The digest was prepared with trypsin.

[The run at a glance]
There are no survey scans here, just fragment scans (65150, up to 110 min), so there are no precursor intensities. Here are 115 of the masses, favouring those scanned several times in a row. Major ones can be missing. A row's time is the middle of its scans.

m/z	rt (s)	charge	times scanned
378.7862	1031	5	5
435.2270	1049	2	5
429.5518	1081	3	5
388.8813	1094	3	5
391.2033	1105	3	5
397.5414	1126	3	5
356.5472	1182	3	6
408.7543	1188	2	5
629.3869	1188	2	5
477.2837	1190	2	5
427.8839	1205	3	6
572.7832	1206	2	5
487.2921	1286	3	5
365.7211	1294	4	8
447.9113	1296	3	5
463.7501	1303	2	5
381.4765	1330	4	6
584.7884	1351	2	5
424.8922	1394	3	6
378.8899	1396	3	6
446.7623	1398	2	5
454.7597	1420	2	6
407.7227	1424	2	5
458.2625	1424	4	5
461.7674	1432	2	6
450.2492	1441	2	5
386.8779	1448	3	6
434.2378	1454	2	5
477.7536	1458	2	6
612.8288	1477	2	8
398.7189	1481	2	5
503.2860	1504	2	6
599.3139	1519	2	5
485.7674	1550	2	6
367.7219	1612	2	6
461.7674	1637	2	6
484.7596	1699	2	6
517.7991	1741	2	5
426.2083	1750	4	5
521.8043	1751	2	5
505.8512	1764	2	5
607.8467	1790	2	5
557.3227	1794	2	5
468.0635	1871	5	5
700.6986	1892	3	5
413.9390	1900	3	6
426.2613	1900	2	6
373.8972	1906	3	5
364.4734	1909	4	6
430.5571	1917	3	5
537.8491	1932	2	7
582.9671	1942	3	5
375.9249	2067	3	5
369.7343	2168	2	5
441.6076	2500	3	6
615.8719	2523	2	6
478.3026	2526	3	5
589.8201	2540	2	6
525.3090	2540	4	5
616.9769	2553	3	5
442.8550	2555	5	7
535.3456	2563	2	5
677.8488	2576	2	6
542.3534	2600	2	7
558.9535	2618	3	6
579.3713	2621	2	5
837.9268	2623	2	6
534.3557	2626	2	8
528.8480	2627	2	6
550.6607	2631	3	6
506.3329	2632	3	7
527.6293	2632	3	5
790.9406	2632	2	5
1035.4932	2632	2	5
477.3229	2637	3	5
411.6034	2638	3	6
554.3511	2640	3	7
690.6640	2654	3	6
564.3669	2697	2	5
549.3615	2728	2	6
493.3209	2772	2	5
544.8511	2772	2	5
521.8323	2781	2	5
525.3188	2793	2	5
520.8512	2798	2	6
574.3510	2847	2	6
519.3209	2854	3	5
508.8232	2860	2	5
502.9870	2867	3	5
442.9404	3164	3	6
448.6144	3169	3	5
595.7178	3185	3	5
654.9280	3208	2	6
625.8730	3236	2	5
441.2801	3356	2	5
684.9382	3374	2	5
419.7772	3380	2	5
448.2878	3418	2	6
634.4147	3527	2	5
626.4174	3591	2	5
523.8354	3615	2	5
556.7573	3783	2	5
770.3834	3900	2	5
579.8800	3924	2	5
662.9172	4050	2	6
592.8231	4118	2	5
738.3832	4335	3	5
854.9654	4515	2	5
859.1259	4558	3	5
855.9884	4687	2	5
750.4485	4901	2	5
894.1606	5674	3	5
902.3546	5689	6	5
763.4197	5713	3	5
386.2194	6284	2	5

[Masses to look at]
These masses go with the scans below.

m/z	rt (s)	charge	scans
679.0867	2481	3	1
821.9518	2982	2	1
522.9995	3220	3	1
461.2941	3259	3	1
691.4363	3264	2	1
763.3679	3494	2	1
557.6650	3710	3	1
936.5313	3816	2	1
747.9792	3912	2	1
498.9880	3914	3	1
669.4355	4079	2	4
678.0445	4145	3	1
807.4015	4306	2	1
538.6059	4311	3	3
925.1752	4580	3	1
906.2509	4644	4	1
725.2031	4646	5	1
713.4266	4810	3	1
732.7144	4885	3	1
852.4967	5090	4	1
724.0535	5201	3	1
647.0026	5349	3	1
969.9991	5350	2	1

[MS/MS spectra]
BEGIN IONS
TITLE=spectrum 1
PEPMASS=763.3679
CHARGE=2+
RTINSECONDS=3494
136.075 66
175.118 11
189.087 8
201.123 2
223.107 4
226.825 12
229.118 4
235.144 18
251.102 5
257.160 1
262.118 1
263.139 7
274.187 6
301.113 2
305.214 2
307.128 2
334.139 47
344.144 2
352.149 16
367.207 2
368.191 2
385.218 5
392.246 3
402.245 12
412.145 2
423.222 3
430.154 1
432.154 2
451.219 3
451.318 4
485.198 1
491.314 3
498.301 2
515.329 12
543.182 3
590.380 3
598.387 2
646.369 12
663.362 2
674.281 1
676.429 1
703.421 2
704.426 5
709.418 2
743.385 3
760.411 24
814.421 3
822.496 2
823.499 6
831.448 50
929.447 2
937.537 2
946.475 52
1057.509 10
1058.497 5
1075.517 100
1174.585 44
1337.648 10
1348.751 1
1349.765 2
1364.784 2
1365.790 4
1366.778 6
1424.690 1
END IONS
What each peak is: 175.118 -> y1 +R; 274.187 -> y2 +V; 402.245 -> y3 +Q; 515.329 -> y4 +L; 646.369 -> y5 +M; 760.411 -> y6 +N; 831.448 -> y7 +A; 946.475 -> y8 +D; 1075.517 -> y9 +E; 1174.585 -> y10 +V; 1337.648 -> y11 +Y; 1424.690 -> y12 +S; 189.087 -> b2 +TS; 352.149 -> b3 +Y; 451.219 -> b4 +V; 257.160 -> y2-NH3; 385.218 -> y3-NH3; 498.301 -> y4-NH3; 743.385 -> y6-NH3; 814.421 -> y7-NH3; 929.447 -> y8-NH3; 1057.509 -> y9-H2O; 1058.497 -> y9-NH3; 334.139 -> b3-H2O; 423.222 -> a4; 201.123 -> int. VE-CO; 223.107 -> int. SY-CO; 229.118 -> int. VE; 235.144 -> int. YV-CO; 251.102 -> int. SY; 263.139 -> int. YV; 301.113 -> int. DAN; 344.144 -> int. VED; 430.154 -> int. EDAN; 432.154 -> int. DANM; 136.075 -> Imm-Y
Best match: TSYVEDANMLQVR, probability 99%

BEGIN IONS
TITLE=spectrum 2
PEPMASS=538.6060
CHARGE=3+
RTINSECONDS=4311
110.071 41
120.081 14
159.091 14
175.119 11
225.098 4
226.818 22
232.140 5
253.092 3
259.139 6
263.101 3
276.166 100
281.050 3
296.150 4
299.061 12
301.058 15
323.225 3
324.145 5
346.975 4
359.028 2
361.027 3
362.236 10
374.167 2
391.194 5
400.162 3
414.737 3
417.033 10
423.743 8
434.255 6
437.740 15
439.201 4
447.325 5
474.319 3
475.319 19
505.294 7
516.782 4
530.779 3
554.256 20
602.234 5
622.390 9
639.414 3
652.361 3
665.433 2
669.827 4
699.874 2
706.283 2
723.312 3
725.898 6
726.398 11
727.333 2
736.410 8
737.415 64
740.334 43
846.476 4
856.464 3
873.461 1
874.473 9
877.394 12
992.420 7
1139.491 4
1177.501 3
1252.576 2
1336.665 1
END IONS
What each peak is: 175.119 -> y1 +R; 276.166 -> y2 +T; 391.194 -> y3 +D; 554.256 -> y4 +Y; 740.334 -> y5 +W; 877.394 -> y6 +H; 439.201 -> y6(2+); 992.420 -> y7 +D; 1139.491 -> y8 +F; 1252.576 -> y9 +L; 362.236 -> b1 +[TMTpro]-G; 475.319 -> b2 +L; 622.390 -> b3 +F; 737.415 -> b4 +D; 874.473 -> b5 +H; 437.740 -> b5(2+); 530.779 -> b6(2+) +W; 669.827 -> b8(2+) +YD; 259.139 -> y2-NH3; 374.167 -> y3-NH3; 723.312 -> y5-NH3; 856.464 -> b5-H2O; 447.325 -> a2; 846.476 -> a5; 225.098 -> int. DH-CO; 253.092 -> int. DH; 263.101 -> int. FD; 296.150 -> int. HW-CO; 324.145 -> int. HW; 400.162 -> int. FDH; 602.234 -> int. DHWY; 110.071 -> Imm-H; 120.081 -> Imm-F; 159.091 -> Imm-W
Best match: [TMTpro]-GLFDHWYDTR, probability 99%

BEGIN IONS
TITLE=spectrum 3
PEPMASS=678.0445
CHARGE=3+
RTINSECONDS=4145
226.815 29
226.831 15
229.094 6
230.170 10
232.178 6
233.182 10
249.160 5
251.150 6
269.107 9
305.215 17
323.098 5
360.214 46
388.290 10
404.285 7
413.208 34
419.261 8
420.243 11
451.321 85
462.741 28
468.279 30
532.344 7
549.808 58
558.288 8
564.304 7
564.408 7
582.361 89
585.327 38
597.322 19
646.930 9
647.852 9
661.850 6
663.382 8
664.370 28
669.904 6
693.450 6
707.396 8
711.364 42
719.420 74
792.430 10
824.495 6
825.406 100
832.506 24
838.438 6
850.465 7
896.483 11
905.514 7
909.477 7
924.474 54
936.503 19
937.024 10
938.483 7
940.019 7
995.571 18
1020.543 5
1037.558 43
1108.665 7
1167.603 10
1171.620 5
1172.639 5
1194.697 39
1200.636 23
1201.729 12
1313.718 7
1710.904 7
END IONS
What each peak is: 451.321 -> y1 +K[TMTpro]; 582.361 -> y2 +M; 719.420 -> y3 +H; 360.214 -> y3(2+); 832.506 -> y4 +I; 995.571 -> y5 +Y; 468.279 -> b1 +[TMTpro]-Y; 597.322 -> b2 +E; 711.364 -> b3 +N; 825.406 -> b4 +N; 924.474 -> b5 +V; 1037.558 -> b6 +L; 1313.718 -> b8 +YI; 1020.543 -> b6-NH3; 896.483 -> a5; 229.094 -> int. NN; 251.150 -> int. IH; 269.107 -> int. HM; 305.215 -> intact tag
Best match: [TMTpro]-YENNVLYIHMK[TMTpro], probability 99%

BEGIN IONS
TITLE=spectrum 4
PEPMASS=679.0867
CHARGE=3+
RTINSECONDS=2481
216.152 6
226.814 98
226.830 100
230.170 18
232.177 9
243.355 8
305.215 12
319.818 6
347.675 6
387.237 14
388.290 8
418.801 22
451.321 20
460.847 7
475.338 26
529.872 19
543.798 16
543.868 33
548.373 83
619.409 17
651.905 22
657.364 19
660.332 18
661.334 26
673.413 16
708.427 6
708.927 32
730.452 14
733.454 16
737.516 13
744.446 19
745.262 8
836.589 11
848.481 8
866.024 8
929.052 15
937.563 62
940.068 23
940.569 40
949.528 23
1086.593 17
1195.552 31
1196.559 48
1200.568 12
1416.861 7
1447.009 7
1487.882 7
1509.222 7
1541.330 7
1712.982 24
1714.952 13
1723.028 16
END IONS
What each peak is: 451.321 -> y1 +K[TMTpro]; 548.373 -> y2 +P; 619.409 -> y3 +A; 733.454 -> y4 +N; 848.481 -> y5 +D; 949.528 -> y6 +T; 1086.593 -> y7 +H; 543.798 -> y7(2+); 737.516 -> b1 +[TMTpro]-K[TMTpro]; 836.589 -> b2 +V; 418.801 -> b2(2+); 475.338 -> b3(2+) +I; 543.868 -> b4(2+) +H; 651.905 -> b6(2+) +TD; 708.927 -> b7(2+) +N; 1487.882 -> b8 +A; 744.446 -> b8(2+); 673.413 -> p-NH3(3+); 305.215 -> intact tag
Best match: [TMTpro]-K[TMTpro]VIHTDNAPK[TMTpro], probability 99%

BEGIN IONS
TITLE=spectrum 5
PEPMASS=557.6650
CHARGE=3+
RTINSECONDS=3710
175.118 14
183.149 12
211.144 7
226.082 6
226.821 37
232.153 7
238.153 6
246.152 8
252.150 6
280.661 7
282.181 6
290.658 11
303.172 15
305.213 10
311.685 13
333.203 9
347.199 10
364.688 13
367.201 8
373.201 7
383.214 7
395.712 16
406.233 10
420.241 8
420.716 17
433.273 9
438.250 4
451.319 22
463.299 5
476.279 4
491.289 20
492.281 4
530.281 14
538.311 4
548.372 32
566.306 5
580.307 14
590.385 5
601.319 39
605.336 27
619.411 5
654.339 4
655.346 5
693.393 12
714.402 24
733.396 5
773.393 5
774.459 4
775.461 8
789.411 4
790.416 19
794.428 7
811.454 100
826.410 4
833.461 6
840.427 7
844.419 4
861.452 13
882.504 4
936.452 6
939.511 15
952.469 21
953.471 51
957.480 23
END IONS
What each peak is: 451.319 -> y1 +K[TMTpro]; 548.372 -> y2 +P; 619.411 -> y3 +A; 433.273 -> b1 +[TMTpro]-Q; 580.307 -> b2 +M[Oxidation]; 693.393 -> b3 +I; 840.427 -> b4 +M[Oxidation]; 305.213 -> intact tag
Best match: [TMTpro]-QM[Oxidation]IM[Oxidation]VLAPK[TMTpro], probability 90%
Likely interfering peptide: [TMTpro]-WNQGAPLAFHAR (3+), giving 175.118 -> y1; 383.214 -> y3; 530.281 -> y4; 601.319 -> y5; 605.336 -> b2; 714.402 -> y6; 733.396 -> b3; 790.416 -> b4; 811.454 -> y7; 861.452 -> b5; 939.511 -> y9

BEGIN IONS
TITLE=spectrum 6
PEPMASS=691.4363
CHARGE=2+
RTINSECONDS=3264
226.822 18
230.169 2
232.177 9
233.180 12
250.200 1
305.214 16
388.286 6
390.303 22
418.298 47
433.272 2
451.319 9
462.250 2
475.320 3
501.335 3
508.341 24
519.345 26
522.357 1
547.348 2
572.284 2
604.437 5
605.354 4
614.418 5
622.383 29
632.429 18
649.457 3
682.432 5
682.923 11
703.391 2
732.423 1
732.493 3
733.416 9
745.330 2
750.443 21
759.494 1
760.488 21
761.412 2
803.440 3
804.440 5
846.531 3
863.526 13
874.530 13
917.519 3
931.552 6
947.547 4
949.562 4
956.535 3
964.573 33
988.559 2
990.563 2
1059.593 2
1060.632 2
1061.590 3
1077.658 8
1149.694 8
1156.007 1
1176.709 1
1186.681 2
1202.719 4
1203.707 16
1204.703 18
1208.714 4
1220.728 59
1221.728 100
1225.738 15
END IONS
What each peak is: 451.319 -> y1 +K[TMTpro]; 508.341 -> y2 +G; 622.383 -> y3 +N; 750.443 -> y4 +Q; 863.526 -> y5 +L; 964.573 -> y6 +T; 418.298 -> b1 +[TMTpro]-I; 519.345 -> b2 +T; 632.429 -> b3 +L; 760.488 -> b4 +Q; 874.530 -> b5 +N; 931.552 -> b6 +G; 605.354 -> y3-NH3; 733.416 -> y4-NH3; 947.547 -> y6-NH3; 501.335 -> b2-H2O; 614.418 -> b3-H2O; 390.303 -> a1; 604.437 -> a3; 732.493 -> a4; 846.531 -> a5; 682.432 -> p-H2O(2+); 682.923 -> p-NH3(2+); 305.214 -> intact tag
Best match: [TMTpro]-ITLQNGK[TMTpro], probability 99%

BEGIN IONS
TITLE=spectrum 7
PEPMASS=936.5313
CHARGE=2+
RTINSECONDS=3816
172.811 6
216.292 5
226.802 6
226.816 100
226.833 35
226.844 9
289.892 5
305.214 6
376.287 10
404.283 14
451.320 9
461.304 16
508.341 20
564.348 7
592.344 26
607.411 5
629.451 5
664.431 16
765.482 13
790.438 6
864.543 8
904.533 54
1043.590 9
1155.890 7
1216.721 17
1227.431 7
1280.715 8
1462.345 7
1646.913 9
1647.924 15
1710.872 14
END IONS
What each peak is: 451.320 -> y1 +K[TMTpro]; 508.341 -> y2 +G; 607.411 -> y3 +V; 664.431 -> y4 +G; 765.482 -> y5 +T; 864.543 -> y6 +V; 1280.715 -> y10; 404.283 -> b1 +[TMTpro]-V; 461.304 -> b2 +G; 592.344 -> b3 +M; 790.438 -> b5 +PT; 1216.721 -> y10-CH4SO; 1043.590 -> b8-CH4SO; 376.287 -> a1; 564.348 -> a3; 904.533 -> p-CH4SO(2+); 305.214 -> intact tag
Best match: [TMTpro]-VGMPTM[Oxidation]AVTGVGK[TMTpro], probability 99%

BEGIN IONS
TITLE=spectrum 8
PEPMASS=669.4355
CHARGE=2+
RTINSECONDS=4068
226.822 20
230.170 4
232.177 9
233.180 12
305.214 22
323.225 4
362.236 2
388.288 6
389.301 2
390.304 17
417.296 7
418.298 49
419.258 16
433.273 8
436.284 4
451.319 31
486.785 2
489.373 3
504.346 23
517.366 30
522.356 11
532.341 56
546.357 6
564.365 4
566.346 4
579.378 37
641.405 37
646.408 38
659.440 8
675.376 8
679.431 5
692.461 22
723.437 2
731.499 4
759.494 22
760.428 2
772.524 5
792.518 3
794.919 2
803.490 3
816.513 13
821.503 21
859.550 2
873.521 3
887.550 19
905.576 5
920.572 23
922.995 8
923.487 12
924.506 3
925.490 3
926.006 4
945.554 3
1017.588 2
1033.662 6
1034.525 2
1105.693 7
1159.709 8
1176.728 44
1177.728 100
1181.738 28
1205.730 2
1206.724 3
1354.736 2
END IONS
What each peak is: 451.319 -> y1 +K[TMTpro]; 522.356 -> y2 +A; 579.378 -> y3 +G; 692.461 -> y4 +L; 821.503 -> y5 +E; 920.572 -> y6 +V; 418.298 -> b1 +[TMTpro]-L; 517.366 -> b2 +V; 646.408 -> b3 +E; 759.494 -> b4 +L; 816.513 -> b5 +G; 887.550 -> b6 +A; 504.346 -> y2-H2O; 803.490 -> y5-H2O; 390.304 -> a1; 489.373 -> a2; 731.499 -> a4; 305.214 -> intact tag
Best match: [TMTpro]-LVELGAK[TMTpro], probability 90% / [TMTpro]-IVEIGAK[TMTpro], probability 10%
Likely interfering peptide: [TMTpro]-IAGLEVK[TMTpro] (2+), giving 546.357 -> b3; 659.440 -> b4; 679.431 -> y3; 792.518 -> y4

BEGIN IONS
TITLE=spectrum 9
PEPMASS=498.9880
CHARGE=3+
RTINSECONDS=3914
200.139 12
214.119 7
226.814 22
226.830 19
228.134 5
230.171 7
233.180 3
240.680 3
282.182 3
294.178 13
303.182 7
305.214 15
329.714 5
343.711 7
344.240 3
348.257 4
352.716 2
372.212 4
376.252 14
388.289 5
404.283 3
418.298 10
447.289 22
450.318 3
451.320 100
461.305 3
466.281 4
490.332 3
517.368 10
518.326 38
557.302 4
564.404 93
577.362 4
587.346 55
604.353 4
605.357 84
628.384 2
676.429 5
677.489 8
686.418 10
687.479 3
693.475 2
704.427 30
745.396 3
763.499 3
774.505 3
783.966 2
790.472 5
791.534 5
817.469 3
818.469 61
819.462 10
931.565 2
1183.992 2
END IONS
What each peak is: 451.320 -> y1 +K[TMTpro]; 564.404 -> y2 +L; 677.489 -> y3 +I; 791.534 -> y4 +N; 376.252 -> b1 +[TMTpro]-A; 447.289 -> b2 +A; 518.326 -> b3 +A; 605.357 -> b4 +S; 704.427 -> b5 +V; 818.469 -> b6 +N; 774.505 -> y4-NH3; 587.346 -> b4-H2O; 686.418 -> b5-H2O; 348.257 -> a1; 490.332 -> a3; 577.362 -> a4; 676.429 -> a5; 790.472 -> a6; 200.139 -> int. NI-CO; 214.119 -> int. VN; 228.134 -> int. NI; 305.214 -> intact tag
Best match: [TMTpro]-AAASVNILK[TMTpro], probability 99%

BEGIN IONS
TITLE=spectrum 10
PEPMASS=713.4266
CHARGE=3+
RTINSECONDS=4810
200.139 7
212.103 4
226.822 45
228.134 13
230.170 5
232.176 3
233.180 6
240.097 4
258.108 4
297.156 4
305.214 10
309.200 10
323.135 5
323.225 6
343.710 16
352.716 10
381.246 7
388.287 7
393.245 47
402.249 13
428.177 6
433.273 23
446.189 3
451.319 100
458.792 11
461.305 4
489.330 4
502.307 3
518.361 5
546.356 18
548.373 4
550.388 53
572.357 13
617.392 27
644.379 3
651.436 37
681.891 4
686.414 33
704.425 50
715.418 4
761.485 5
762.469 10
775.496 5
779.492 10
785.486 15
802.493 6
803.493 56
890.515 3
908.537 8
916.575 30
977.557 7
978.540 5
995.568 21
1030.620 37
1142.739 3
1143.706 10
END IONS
What each peak is: 451.319 -> y1 +K[TMTpro]; 550.388 -> y2 +V; 651.436 -> y3 +T; 779.492 -> y4 +Q; 908.537 -> y5 +E; 995.568 -> y6 +S; 433.273 -> b1 +[TMTpro]-Q; 546.356 -> b2 +I; 617.392 -> b3 +A; 704.425 -> b4 +S; 803.493 -> b5 +V; 916.575 -> b6 +L; 1030.620 -> b7 +N; 1143.706 -> b8 +I; 761.485 -> y4-H2O; 762.469 -> y4-NH3; 381.246 -> y4-H2O(2+); 977.557 -> y6-H2O; 978.540 -> y6-NH3; 686.414 -> b4-H2O; 785.486 -> b5-H2O; 518.361 -> a2; 775.496 -> a5; 200.139 -> int. LN-CO; 228.134 -> int. LN; 240.097 -> int. EQ-H2O; 258.108 -> int. EQ; 446.189 -> int. SEQT; 305.214 -> intact tag
Best match: [TMTpro]-QIASVLNISEQTVK[TMTpro], probability 99%

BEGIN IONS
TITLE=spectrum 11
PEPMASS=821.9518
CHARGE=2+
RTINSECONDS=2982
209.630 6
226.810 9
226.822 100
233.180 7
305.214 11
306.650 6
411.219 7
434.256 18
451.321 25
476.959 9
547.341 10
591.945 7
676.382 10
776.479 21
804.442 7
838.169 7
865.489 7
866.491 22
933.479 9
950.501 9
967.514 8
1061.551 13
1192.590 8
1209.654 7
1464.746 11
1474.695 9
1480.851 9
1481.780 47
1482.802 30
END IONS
What each peak is: 451.321 -> y1 +K[TMTpro]; 967.514 -> y5; 1209.654 -> y7 +LE; 434.256 -> b1 +[TMTpro]-Q[Deamidated]; 547.341 -> b2 +L; 676.382 -> b3 +E; 804.442 -> b4 +Q; 933.479 -> b5 +E; 1061.551 -> b6 +Q; 1192.590 -> b7 +M; 950.501 -> y5-NH3; 305.214 -> intact tag
Best match: [TMTpro]-Q[Deamidated]LEQEQMK[TMTpro], probability 99%

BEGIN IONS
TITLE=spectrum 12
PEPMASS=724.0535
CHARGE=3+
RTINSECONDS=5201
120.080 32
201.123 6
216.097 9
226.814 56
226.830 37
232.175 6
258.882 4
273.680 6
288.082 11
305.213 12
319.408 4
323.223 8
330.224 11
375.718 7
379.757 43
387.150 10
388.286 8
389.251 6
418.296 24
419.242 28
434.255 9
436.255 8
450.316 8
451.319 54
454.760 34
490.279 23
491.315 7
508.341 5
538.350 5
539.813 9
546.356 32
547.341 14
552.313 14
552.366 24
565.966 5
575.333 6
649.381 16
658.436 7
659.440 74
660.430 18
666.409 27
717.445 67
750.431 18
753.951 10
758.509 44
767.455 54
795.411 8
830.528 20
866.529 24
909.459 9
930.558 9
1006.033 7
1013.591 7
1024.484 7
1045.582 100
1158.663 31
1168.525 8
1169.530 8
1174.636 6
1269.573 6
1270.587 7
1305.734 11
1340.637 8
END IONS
What each peak is: 389.251 -> y3 +TLR; 552.313 -> y4 +Y; 795.411 -> y6 +GW; 909.459 -> y7 +N; 1024.484 -> y8 +D; 1168.525 -> y10 +GS; 1269.573 -> y11 +T; 1340.637 -> y12 +A; 434.255 -> b1 +[TMTpro]-E; 547.341 -> b2 +L; 660.430 -> b3 +L; 717.445 -> b4 +G; 830.528 -> b5 +L; 305.213 -> intact tag; 1169.530 -> y10+i; 1270.587 -> y11+i
Best match: [TMTpro]-ELLGLATGSDNGWYTLR, probability 99%
Likely interfering peptide: [TMTpro]-IQLVGDDLFVTNTK[TMTpro] (3+), giving 451.319 -> y1; 546.356 -> b2; 552.366 -> y2; 659.440 -> b3; 666.409 -> y3; 758.509 -> b4; 767.455 -> y4; 866.529 -> y5; 930.558 -> b6; 1013.591 -> y6; 1045.582 -> b7; 1158.663 -> b8; 1305.734 -> b9

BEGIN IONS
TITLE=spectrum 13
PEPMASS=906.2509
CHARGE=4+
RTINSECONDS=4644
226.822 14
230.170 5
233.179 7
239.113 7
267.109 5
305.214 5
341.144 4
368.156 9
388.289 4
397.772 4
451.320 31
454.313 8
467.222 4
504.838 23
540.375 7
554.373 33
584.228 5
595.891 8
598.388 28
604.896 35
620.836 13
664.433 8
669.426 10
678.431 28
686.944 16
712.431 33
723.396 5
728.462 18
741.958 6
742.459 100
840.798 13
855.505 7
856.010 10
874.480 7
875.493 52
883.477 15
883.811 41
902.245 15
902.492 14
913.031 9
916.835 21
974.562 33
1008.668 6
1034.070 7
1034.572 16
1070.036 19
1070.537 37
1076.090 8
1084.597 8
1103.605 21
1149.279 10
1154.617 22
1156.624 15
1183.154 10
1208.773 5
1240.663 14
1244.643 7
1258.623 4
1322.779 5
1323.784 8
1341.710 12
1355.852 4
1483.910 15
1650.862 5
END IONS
What each peak is: 451.320 -> y1 +K[TMTpro]; 598.388 -> y2 +F; 712.431 -> y3 +N; 875.493 -> y4 +Y; 974.562 -> y5 +V; 1103.605 -> y6 +E; 1240.663 -> y7 +H; 620.836 -> y7(2+); 1341.710 -> y8 +T; 1070.036 -> y16(2+); 397.772 -> b2(2+) +[TMTpro]-GK[TMTpro]; 454.313 -> b3(2+) +L; 1008.668 -> b4 +T; 504.838 -> b4(2+); 554.373 -> b5(2+) +V; 604.896 -> b6(2+) +T; 1355.852 -> b7 +F; 678.431 -> b7(2+); 1483.910 -> b8 +Q; 742.459 -> b8(2+); 855.505 -> b10(2+) +PE; 1034.070 -> b14(2+); 1084.597 -> b15(2+) +T; 883.477 -> b19(3+); 595.891 -> b6-H2O(2+); 669.426 -> b7-H2O(2+); 1076.090 -> b15-NH3(2+); 1183.154 -> b17-NH3(2+); 239.113 -> int. TH; 267.109 -> int. HE; 341.144 -> int. PEN; 368.156 -> int. THE; 467.222 -> int. THEV; 584.228 -> int. PENGGE; 305.214 -> intact tag; 856.010 -> b10(2+)+i; 883.811 -> b19(3+)+i; 1034.572 -> b14(2+)+i; 1070.537 -> y16(2+)+i
Best match: [TMTpro]-GK[TMTpro]LTVTFQPENGGETITHEVYNFK[TMTpro], probability 99%

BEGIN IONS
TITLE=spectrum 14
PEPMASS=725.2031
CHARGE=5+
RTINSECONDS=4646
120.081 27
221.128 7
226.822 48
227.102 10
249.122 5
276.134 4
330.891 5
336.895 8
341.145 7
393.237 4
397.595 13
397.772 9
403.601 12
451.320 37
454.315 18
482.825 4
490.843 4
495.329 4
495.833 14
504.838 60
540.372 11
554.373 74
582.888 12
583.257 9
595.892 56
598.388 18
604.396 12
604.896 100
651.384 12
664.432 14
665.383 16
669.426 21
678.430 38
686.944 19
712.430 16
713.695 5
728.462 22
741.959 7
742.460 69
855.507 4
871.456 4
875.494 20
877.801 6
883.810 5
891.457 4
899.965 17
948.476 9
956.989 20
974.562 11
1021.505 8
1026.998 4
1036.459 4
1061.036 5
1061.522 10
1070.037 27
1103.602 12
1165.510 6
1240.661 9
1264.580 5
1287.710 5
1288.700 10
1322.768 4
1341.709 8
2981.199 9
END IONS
Same neutral mass as scan 13, in a different charge state and at about the same time. The peaks in common include scan 13's y2, y3, y4, y5, y6, y7, y8 and y16(2+).
What each peak is: 451.320 -> y1 +K[TMTpro]; 598.388 -> y2 +F; 712.430 -> y3 +N; 875.494 -> y4 +Y; 974.562 -> y5 +V; 1103.602 -> y6 +E; 1240.661 -> y7 +H; 1341.709 -> y8 +T; 871.456 -> y12(2+); 899.965 -> y13(2+) +G; 956.989 -> y14(2+) +N; 1021.505 -> y15(2+) +E; 1070.037 -> y16(2+) +P; 713.695 -> y16(3+); 397.772 -> b2(2+) +[TMTpro]-GK[TMTpro]; 454.315 -> b3(2+) +L; 504.838 -> b4(2+) +T; 554.373 -> b5(2+) +V; 604.896 -> b6(2+) +T; 678.430 -> b7(2+) +F; 742.460 -> b8(2+) +Q; 855.507 -> b10(2+) +PE; 891.457 -> y13-NH3(2+); 948.476 -> y14-NH3(2+); 1061.036 -> y16-H2O(2+); 1061.522 -> y16-NH3(2+); 495.833 -> b4-H2O(2+); 595.892 -> b6-H2O(2+); 669.426 -> b7-H2O(2+); 221.128 -> int. TF-CO; 227.102 -> int. PE; 249.122 -> int. TF; 276.134 -> int. FQ; 341.145 -> int. PEN; 120.081 -> Imm-F
Best match: [TMTpro]-GK[TMTpro]LTVTFQPENGGETITHEVYNFK[TMTpro], probability 99%

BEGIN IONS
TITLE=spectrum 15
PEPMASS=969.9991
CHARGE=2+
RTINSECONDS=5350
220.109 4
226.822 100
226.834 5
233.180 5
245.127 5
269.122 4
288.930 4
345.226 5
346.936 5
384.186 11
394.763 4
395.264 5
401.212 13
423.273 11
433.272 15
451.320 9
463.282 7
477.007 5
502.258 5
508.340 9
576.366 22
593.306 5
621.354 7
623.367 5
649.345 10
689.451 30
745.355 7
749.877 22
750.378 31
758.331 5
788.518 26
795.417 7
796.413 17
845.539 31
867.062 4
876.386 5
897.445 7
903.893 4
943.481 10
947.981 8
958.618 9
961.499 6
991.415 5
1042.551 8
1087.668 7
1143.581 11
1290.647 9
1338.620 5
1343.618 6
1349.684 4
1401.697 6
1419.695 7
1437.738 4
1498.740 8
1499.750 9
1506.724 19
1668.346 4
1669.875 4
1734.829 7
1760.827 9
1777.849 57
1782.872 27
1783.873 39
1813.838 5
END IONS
What each peak is: 401.212 -> y3 +PER; 502.258 -> y4 +T; 897.445 -> y7 +TFF; 1419.695 -> y11; 1506.724 -> y12 +S; 433.272 -> b1 +[TMTpro]-Q; 649.345 -> b3 +SE; 796.413 -> b4 +F; 943.481 -> b5 +F; 1042.551 -> b6 +V; 1437.738 -> b9 +TFF; 384.186 -> y3-NH3; 745.355 -> y12-NH3(2+); 621.354 -> a3
Best match: [TMTpro]-QSEFFVTFFTPER, probability 99%
Likely interfering peptide: [TMTpro]-GTLLVGLEGTYPPFSFQGDDGK[TMTpro] (3+), giving 451.320 -> y1; 463.282 -> b2; 508.340 -> y2; 576.366 -> b3; 623.367 -> y3; 689.451 -> b4; 788.518 -> b5; 795.417 -> y5; 845.539 -> b6; 958.618 -> b7; 1087.668 -> b8; 1401.697 -> y10; 1498.740 -> y11

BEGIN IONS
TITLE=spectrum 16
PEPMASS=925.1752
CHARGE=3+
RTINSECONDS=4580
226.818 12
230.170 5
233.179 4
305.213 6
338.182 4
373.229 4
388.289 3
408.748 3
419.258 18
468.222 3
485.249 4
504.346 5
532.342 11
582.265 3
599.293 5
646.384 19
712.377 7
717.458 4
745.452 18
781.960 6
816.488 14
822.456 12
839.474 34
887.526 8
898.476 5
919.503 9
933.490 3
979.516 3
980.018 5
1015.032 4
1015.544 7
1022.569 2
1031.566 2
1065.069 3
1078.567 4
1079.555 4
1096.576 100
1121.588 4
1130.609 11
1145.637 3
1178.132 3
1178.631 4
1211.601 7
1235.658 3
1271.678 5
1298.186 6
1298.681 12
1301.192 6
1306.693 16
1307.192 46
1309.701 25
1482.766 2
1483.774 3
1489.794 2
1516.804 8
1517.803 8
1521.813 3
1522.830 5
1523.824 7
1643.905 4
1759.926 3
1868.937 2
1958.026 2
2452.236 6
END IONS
What each peak is: 338.182 -> y2 +YR; 485.249 -> y3 +F; 599.293 -> y4 +N; 712.377 -> y5 +L; 898.476 -> y7 +SV; 1096.576 -> y9 +PT; 1211.601 -> y10 +D; 1643.905 -> y11 +K[TMTpro]; 822.456 -> y11(2+); 1958.026 -> y14 +AQD; 979.516 -> y14(2+); 1015.032 -> y15(2+) +A; 1121.588 -> y17(2+) +NV; 1178.132 -> y18(2+) +I; 419.258 -> b1 +[TMTpro]-N; 532.342 -> b2 +I; 646.384 -> b3 +N; 745.452 -> b4 +V; 816.488 -> b5 +A; 887.526 -> b6 +A; 1130.609 -> b8 +QD; 781.960 -> b9(2+) +K[TMTpro]; 839.474 -> b10(2+) +D; 1031.566 -> b14(2+); 468.222 -> y3-NH3; 582.265 -> y4-NH3; 1078.567 -> y9-H2O; 1079.555 -> y9-NH3; 1022.569 -> b14-H2O(2+); 504.346 -> a2; 717.458 -> a4; 919.503 -> p-NH3(3+); 305.213 -> intact tag; 980.018 -> y14(2+)+i; 1178.631 -> y18(2+)+i
Best match: [TMTpro]-NINVAAQDK[TMTpro]DPTSVLNFYR, probability 99%

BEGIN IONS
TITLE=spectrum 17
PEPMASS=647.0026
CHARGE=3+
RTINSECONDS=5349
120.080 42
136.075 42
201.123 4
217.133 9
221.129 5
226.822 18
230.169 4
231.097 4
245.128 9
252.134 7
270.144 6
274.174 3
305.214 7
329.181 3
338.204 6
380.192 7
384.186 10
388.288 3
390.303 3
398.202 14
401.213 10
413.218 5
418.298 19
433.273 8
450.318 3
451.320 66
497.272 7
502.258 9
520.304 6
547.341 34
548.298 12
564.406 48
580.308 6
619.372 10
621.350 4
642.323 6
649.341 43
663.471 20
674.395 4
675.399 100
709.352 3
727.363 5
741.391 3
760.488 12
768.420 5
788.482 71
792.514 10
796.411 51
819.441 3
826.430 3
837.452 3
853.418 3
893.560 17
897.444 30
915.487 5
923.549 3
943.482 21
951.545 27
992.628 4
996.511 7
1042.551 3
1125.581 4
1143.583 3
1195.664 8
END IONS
The same neutral mass as scan 15, in a different charge state and at about the same time. Shared peaks include that scan's b1, b3, b4, b5, b6, y3, y4 and y7.
What each peak is: 401.213 -> y3 +PER; 502.258 -> y4 +T; 897.444 -> y7 +TFF; 996.511 -> y8 +V; 433.273 -> b1 +[TMTpro]-Q; 520.304 -> b2 +S; 649.341 -> b3 +E; 796.411 -> b4 +F; 943.482 -> b5 +F; 1042.551 -> b6 +V; 384.186 -> y3-NH3; 1125.581 -> b7-H2O; 621.350 -> a3; 768.420 -> a4; 915.487 -> a5; 120.080 -> Imm-F; 305.214 -> intact tag
Best match: [TMTpro]-QSEFFVTFFTPER, probability 99%
Likely interfering peptide: [TMTpro]-LEQIYPFPATQVTEVLK[TMTpro] (4+), giving 451.320 -> y1; 547.341 -> b2; 564.406 -> y2; 663.471 -> y3; 675.399 -> b3; 788.482 -> b4; 792.514 -> y4; 893.560 -> y5; 951.545 -> b5; 992.628 -> y6; 1195.664 -> b7

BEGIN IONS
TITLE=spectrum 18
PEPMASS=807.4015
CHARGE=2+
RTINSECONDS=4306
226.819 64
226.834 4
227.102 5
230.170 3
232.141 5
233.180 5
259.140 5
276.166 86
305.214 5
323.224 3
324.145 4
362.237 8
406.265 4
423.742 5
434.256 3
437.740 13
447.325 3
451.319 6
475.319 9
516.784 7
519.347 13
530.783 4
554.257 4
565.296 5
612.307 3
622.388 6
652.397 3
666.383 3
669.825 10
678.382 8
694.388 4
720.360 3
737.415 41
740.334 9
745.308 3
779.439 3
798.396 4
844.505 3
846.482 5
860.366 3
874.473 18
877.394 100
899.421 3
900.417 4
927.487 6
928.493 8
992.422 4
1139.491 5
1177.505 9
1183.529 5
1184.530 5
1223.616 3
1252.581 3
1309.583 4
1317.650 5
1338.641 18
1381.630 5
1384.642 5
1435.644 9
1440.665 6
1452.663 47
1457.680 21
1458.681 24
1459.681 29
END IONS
The same neutral mass as scan 2, in a different charge state and at about the same time. Recurring here: that scan's b8(2+), y2, y4, y5, y6, y7, y8 and y9.
What each peak is: 276.166 -> y2 +TR; 554.257 -> y4 +YD; 740.334 -> y5 +W; 877.394 -> y6 +H; 992.422 -> y7 +D; 1139.491 -> y8 +F; 1252.581 -> y9 +L; 362.237 -> b1 +[TMTpro]-G; 475.319 -> b2 +L; 622.388 -> b3 +F; 737.415 -> b4 +D; 874.473 -> b5 +H; 437.740 -> b5(2+); 530.783 -> b6(2+) +W; 1223.616 -> b7 +Y; 612.307 -> b7(2+); 1338.641 -> b8 +D; 669.825 -> b8(2+); 259.140 -> y2-NH3; 860.366 -> y6-NH3; 447.325 -> a2; 846.482 -> a5; 798.396 -> p-H2O(2+); 324.145 -> int. HW; 305.214 -> intact tag
Best match: [TMTpro]-GLFDHWYDTR, probability 99%

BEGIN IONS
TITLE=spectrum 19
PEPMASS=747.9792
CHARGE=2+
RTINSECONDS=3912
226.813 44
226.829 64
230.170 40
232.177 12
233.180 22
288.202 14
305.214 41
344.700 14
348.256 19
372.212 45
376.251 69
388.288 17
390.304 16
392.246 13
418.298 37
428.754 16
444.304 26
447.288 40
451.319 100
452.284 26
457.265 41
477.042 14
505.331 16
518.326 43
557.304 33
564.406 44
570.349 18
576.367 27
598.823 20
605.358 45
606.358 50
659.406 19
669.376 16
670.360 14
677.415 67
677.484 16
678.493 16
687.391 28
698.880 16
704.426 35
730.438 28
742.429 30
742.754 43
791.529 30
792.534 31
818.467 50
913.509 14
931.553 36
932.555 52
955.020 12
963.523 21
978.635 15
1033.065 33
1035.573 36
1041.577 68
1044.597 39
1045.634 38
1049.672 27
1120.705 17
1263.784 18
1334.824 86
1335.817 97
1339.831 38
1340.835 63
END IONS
The same neutral mass as scan 9, at another charge and at about the same time. Shared peaks include scan 9's b3, b4, b5, b6, y1, y2, y3 and y4.
What each peak is: 451.319 -> y1 +K[TMTpro]; 564.406 -> y2 +L; 677.484 -> y3 +I; 791.529 -> y4 +N; 376.251 -> b1 +[TMTpro]-A; 447.288 -> b2 +A; 518.326 -> b3 +A; 605.358 -> b4 +S; 704.426 -> b5 +V; 818.467 -> b6 +N; 931.553 -> b7 +I; 348.256 -> a1; 305.214 -> intact tag; 792.534 -> y4+i
Best match: [TMTpro]-AAASVNILK[TMTpro], probability 99%

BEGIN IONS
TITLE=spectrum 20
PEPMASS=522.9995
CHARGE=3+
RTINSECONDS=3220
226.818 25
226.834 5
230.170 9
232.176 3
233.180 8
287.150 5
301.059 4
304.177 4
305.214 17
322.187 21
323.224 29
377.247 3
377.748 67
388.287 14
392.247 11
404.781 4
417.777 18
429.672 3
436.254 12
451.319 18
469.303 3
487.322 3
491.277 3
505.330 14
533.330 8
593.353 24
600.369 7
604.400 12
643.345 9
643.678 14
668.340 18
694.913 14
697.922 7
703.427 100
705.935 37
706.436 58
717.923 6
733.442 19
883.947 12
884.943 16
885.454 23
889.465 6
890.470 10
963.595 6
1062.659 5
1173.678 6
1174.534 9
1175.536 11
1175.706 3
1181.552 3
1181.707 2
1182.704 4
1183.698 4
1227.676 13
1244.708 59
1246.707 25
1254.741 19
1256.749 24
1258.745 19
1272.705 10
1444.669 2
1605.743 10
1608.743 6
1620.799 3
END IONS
What each peak is: 417.777 -> y4(2+); 963.595 -> y5 +E; 1062.659 -> y6 +V; 392.247 -> b1 +[TMTpro]-S; 505.330 -> b2 +I; 604.400 -> b3 +V; 733.442 -> b4 +E; 487.322 -> b2-H2O; 305.214 -> intact tag
Best match: [TMTpro]-SIVELNK[TMTpro]R, probability 90%

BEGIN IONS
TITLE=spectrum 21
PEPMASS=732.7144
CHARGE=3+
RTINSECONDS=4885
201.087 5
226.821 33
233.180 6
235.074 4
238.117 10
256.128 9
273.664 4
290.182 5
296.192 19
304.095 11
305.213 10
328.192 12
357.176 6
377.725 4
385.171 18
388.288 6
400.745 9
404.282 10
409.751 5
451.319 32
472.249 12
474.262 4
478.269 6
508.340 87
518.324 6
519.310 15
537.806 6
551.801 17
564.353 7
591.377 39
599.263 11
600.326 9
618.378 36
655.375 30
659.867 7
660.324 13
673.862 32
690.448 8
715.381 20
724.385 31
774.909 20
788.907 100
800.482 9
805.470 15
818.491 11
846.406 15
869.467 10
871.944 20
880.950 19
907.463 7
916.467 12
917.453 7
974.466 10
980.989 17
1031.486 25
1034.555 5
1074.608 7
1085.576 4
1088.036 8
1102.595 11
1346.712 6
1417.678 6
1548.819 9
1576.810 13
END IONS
What each peak is: 472.249 -> y4; 660.324 -> y6 +ST; 846.406 -> y7 +W; 917.453 -> y8 +A; 974.466 -> y9 +G; 1031.486 -> y10 +G; 404.282 -> b1 +[TMTpro]-V; 519.310 -> b2 +D; 618.378 -> b3 +V; 818.491 -> b5 +IS; 800.482 -> b5-H2O; 1034.555 -> b7-H2O; 305.213 -> intact tag
Best match: [TMTpro]-VDVISM[Oxidation]SLGGAWSTPAER, probability 99%

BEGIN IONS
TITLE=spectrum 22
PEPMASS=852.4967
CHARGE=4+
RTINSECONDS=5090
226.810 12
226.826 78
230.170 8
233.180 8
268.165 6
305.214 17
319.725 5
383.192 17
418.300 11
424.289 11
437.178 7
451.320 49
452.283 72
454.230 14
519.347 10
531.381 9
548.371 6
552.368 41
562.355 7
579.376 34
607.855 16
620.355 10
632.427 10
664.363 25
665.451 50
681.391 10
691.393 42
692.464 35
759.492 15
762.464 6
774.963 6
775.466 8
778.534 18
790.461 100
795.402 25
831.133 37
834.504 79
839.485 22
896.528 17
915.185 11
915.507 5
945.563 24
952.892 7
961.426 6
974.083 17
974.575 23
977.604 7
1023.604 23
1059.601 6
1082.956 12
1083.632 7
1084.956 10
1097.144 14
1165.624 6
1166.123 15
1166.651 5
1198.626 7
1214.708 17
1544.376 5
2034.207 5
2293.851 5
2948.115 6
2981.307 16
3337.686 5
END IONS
What each peak is: 451.320 -> y1 +K[TMTpro]; 552.368 -> y2 +T; 665.451 -> y3 +I; 778.534 -> y4 +L; 1214.708 -> y8; 607.855 -> y8(2+); 681.391 -> y9(2+) +F; 620.355 -> y14(3+); 418.300 -> b1 +[TMTpro]-L; 531.381 -> b2 +L; 759.492 -> b4 +LD; 774.963 -> b9(2+); 839.485 -> b10(2+) +E; 945.563 -> b12(2+) +IV; 974.083 -> b13(2+) +G; 1023.604 -> b14(2+) +V; 1097.144 -> b15(2+) +F; 437.178 -> int. PSDH; 305.214 -> intact tag; 775.466 -> b9(2+)+i
Best match: [TMTpro]-LLLDQGK[TMTpro]GDEIVGVFPSDHLITK[TMTpro], probability 99%

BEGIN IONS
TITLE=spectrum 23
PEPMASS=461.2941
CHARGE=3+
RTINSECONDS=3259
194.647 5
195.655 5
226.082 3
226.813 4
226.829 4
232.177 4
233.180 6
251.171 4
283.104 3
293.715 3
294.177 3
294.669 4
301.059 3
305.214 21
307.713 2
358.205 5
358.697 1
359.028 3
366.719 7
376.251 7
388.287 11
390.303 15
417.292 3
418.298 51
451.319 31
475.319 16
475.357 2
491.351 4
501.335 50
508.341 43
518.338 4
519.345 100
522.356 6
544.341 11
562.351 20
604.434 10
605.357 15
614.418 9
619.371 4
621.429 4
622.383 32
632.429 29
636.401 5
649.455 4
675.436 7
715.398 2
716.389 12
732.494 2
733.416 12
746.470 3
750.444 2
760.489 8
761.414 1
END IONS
Same neutral mass as scan 6, in a different charge state and at about the same time. The peaks in common include that scan's b1, b2, b3, b4, y1, y2, y3 and y4.
What each peak is: 451.319 -> y1 +K[TMTpro]; 508.341 -> y2 +G; 622.383 -> y3 +N; 750.444 -> y4 +Q; 418.298 -> b1 +[TMTpro]-I; 519.345 -> b2 +T; 632.429 -> b3 +L; 760.489 -> b4 +Q; 605.357 -> y3-NH3; 733.416 -> y4-NH3; 501.335 -> b2-H2O; 614.418 -> b3-H2O; 390.303 -> a1; 491.351 -> a2; 604.434 -> a3; 732.494 -> a4; 305.214 -> intact tag
Best match: [TMTpro]-ITLQNGK[TMTpro], probability 99%

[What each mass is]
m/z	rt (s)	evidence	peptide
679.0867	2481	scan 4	[TMTpro]-K[TMTpro]VIHTDNAPK[TMTpro]
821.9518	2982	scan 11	[TMTpro]-Q[Deamidated]LEQEQMK[TMTpro]
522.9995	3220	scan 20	[TMTpro]-SIVELNK[TMTpro]R
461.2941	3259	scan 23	[TMTpro]-ITLQNGK[TMTpro]
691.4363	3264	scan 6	[TMTpro]-ITLQNGK[TMTpro]
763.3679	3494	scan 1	TSYVEDANMLQVR
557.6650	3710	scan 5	[TMTpro]-QM[Oxidation]IM[Oxidation]VLAPK[TMTpro]
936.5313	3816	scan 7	[TMTpro]-VGMPTM[Oxidation]AVTGVGK[TMTpro]
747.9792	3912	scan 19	[TMTpro]-AAASVNILK[TMTpro]
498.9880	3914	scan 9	[TMTpro]-AAASVNILK[TMTpro]
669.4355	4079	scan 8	[TMTpro]-LVELGAK[TMTpro]
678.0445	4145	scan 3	[TMTpro]-YENNVLYIHMK[TMTpro]
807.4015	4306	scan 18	[TMTpro]-GLFDHWYDTR
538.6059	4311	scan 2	[TMTpro]-GLFDHWYDTR
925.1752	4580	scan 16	[TMTpro]-NINVAAQDK[TMTpro]DPTSVLNFYR
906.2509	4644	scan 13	[TMTpro]-GK[TMTpro]LTVTFQPENGGETITHEVYNFK[TMTpro]
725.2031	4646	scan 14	[TMTpro]-GK[TMTpro]LTVTFQPENGGETITHEVYNFK[TMTpro]
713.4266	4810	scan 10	[TMTpro]-QIASVLNISEQTVK[TMTpro]
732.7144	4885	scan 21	[TMTpro]-VDVISM[Oxidation]SLGGAWSTPAER
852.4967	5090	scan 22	[TMTpro]-LLLDQGK[TMTpro]GDEIVGVFPSDHLITK[TMTpro]
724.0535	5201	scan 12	[TMTpro]-ELLGLATGSDNGWYTLR
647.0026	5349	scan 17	[TMTpro]-QSEFFVTFFTPER
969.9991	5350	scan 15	[TMTpro]-QSEFFVTFFTPER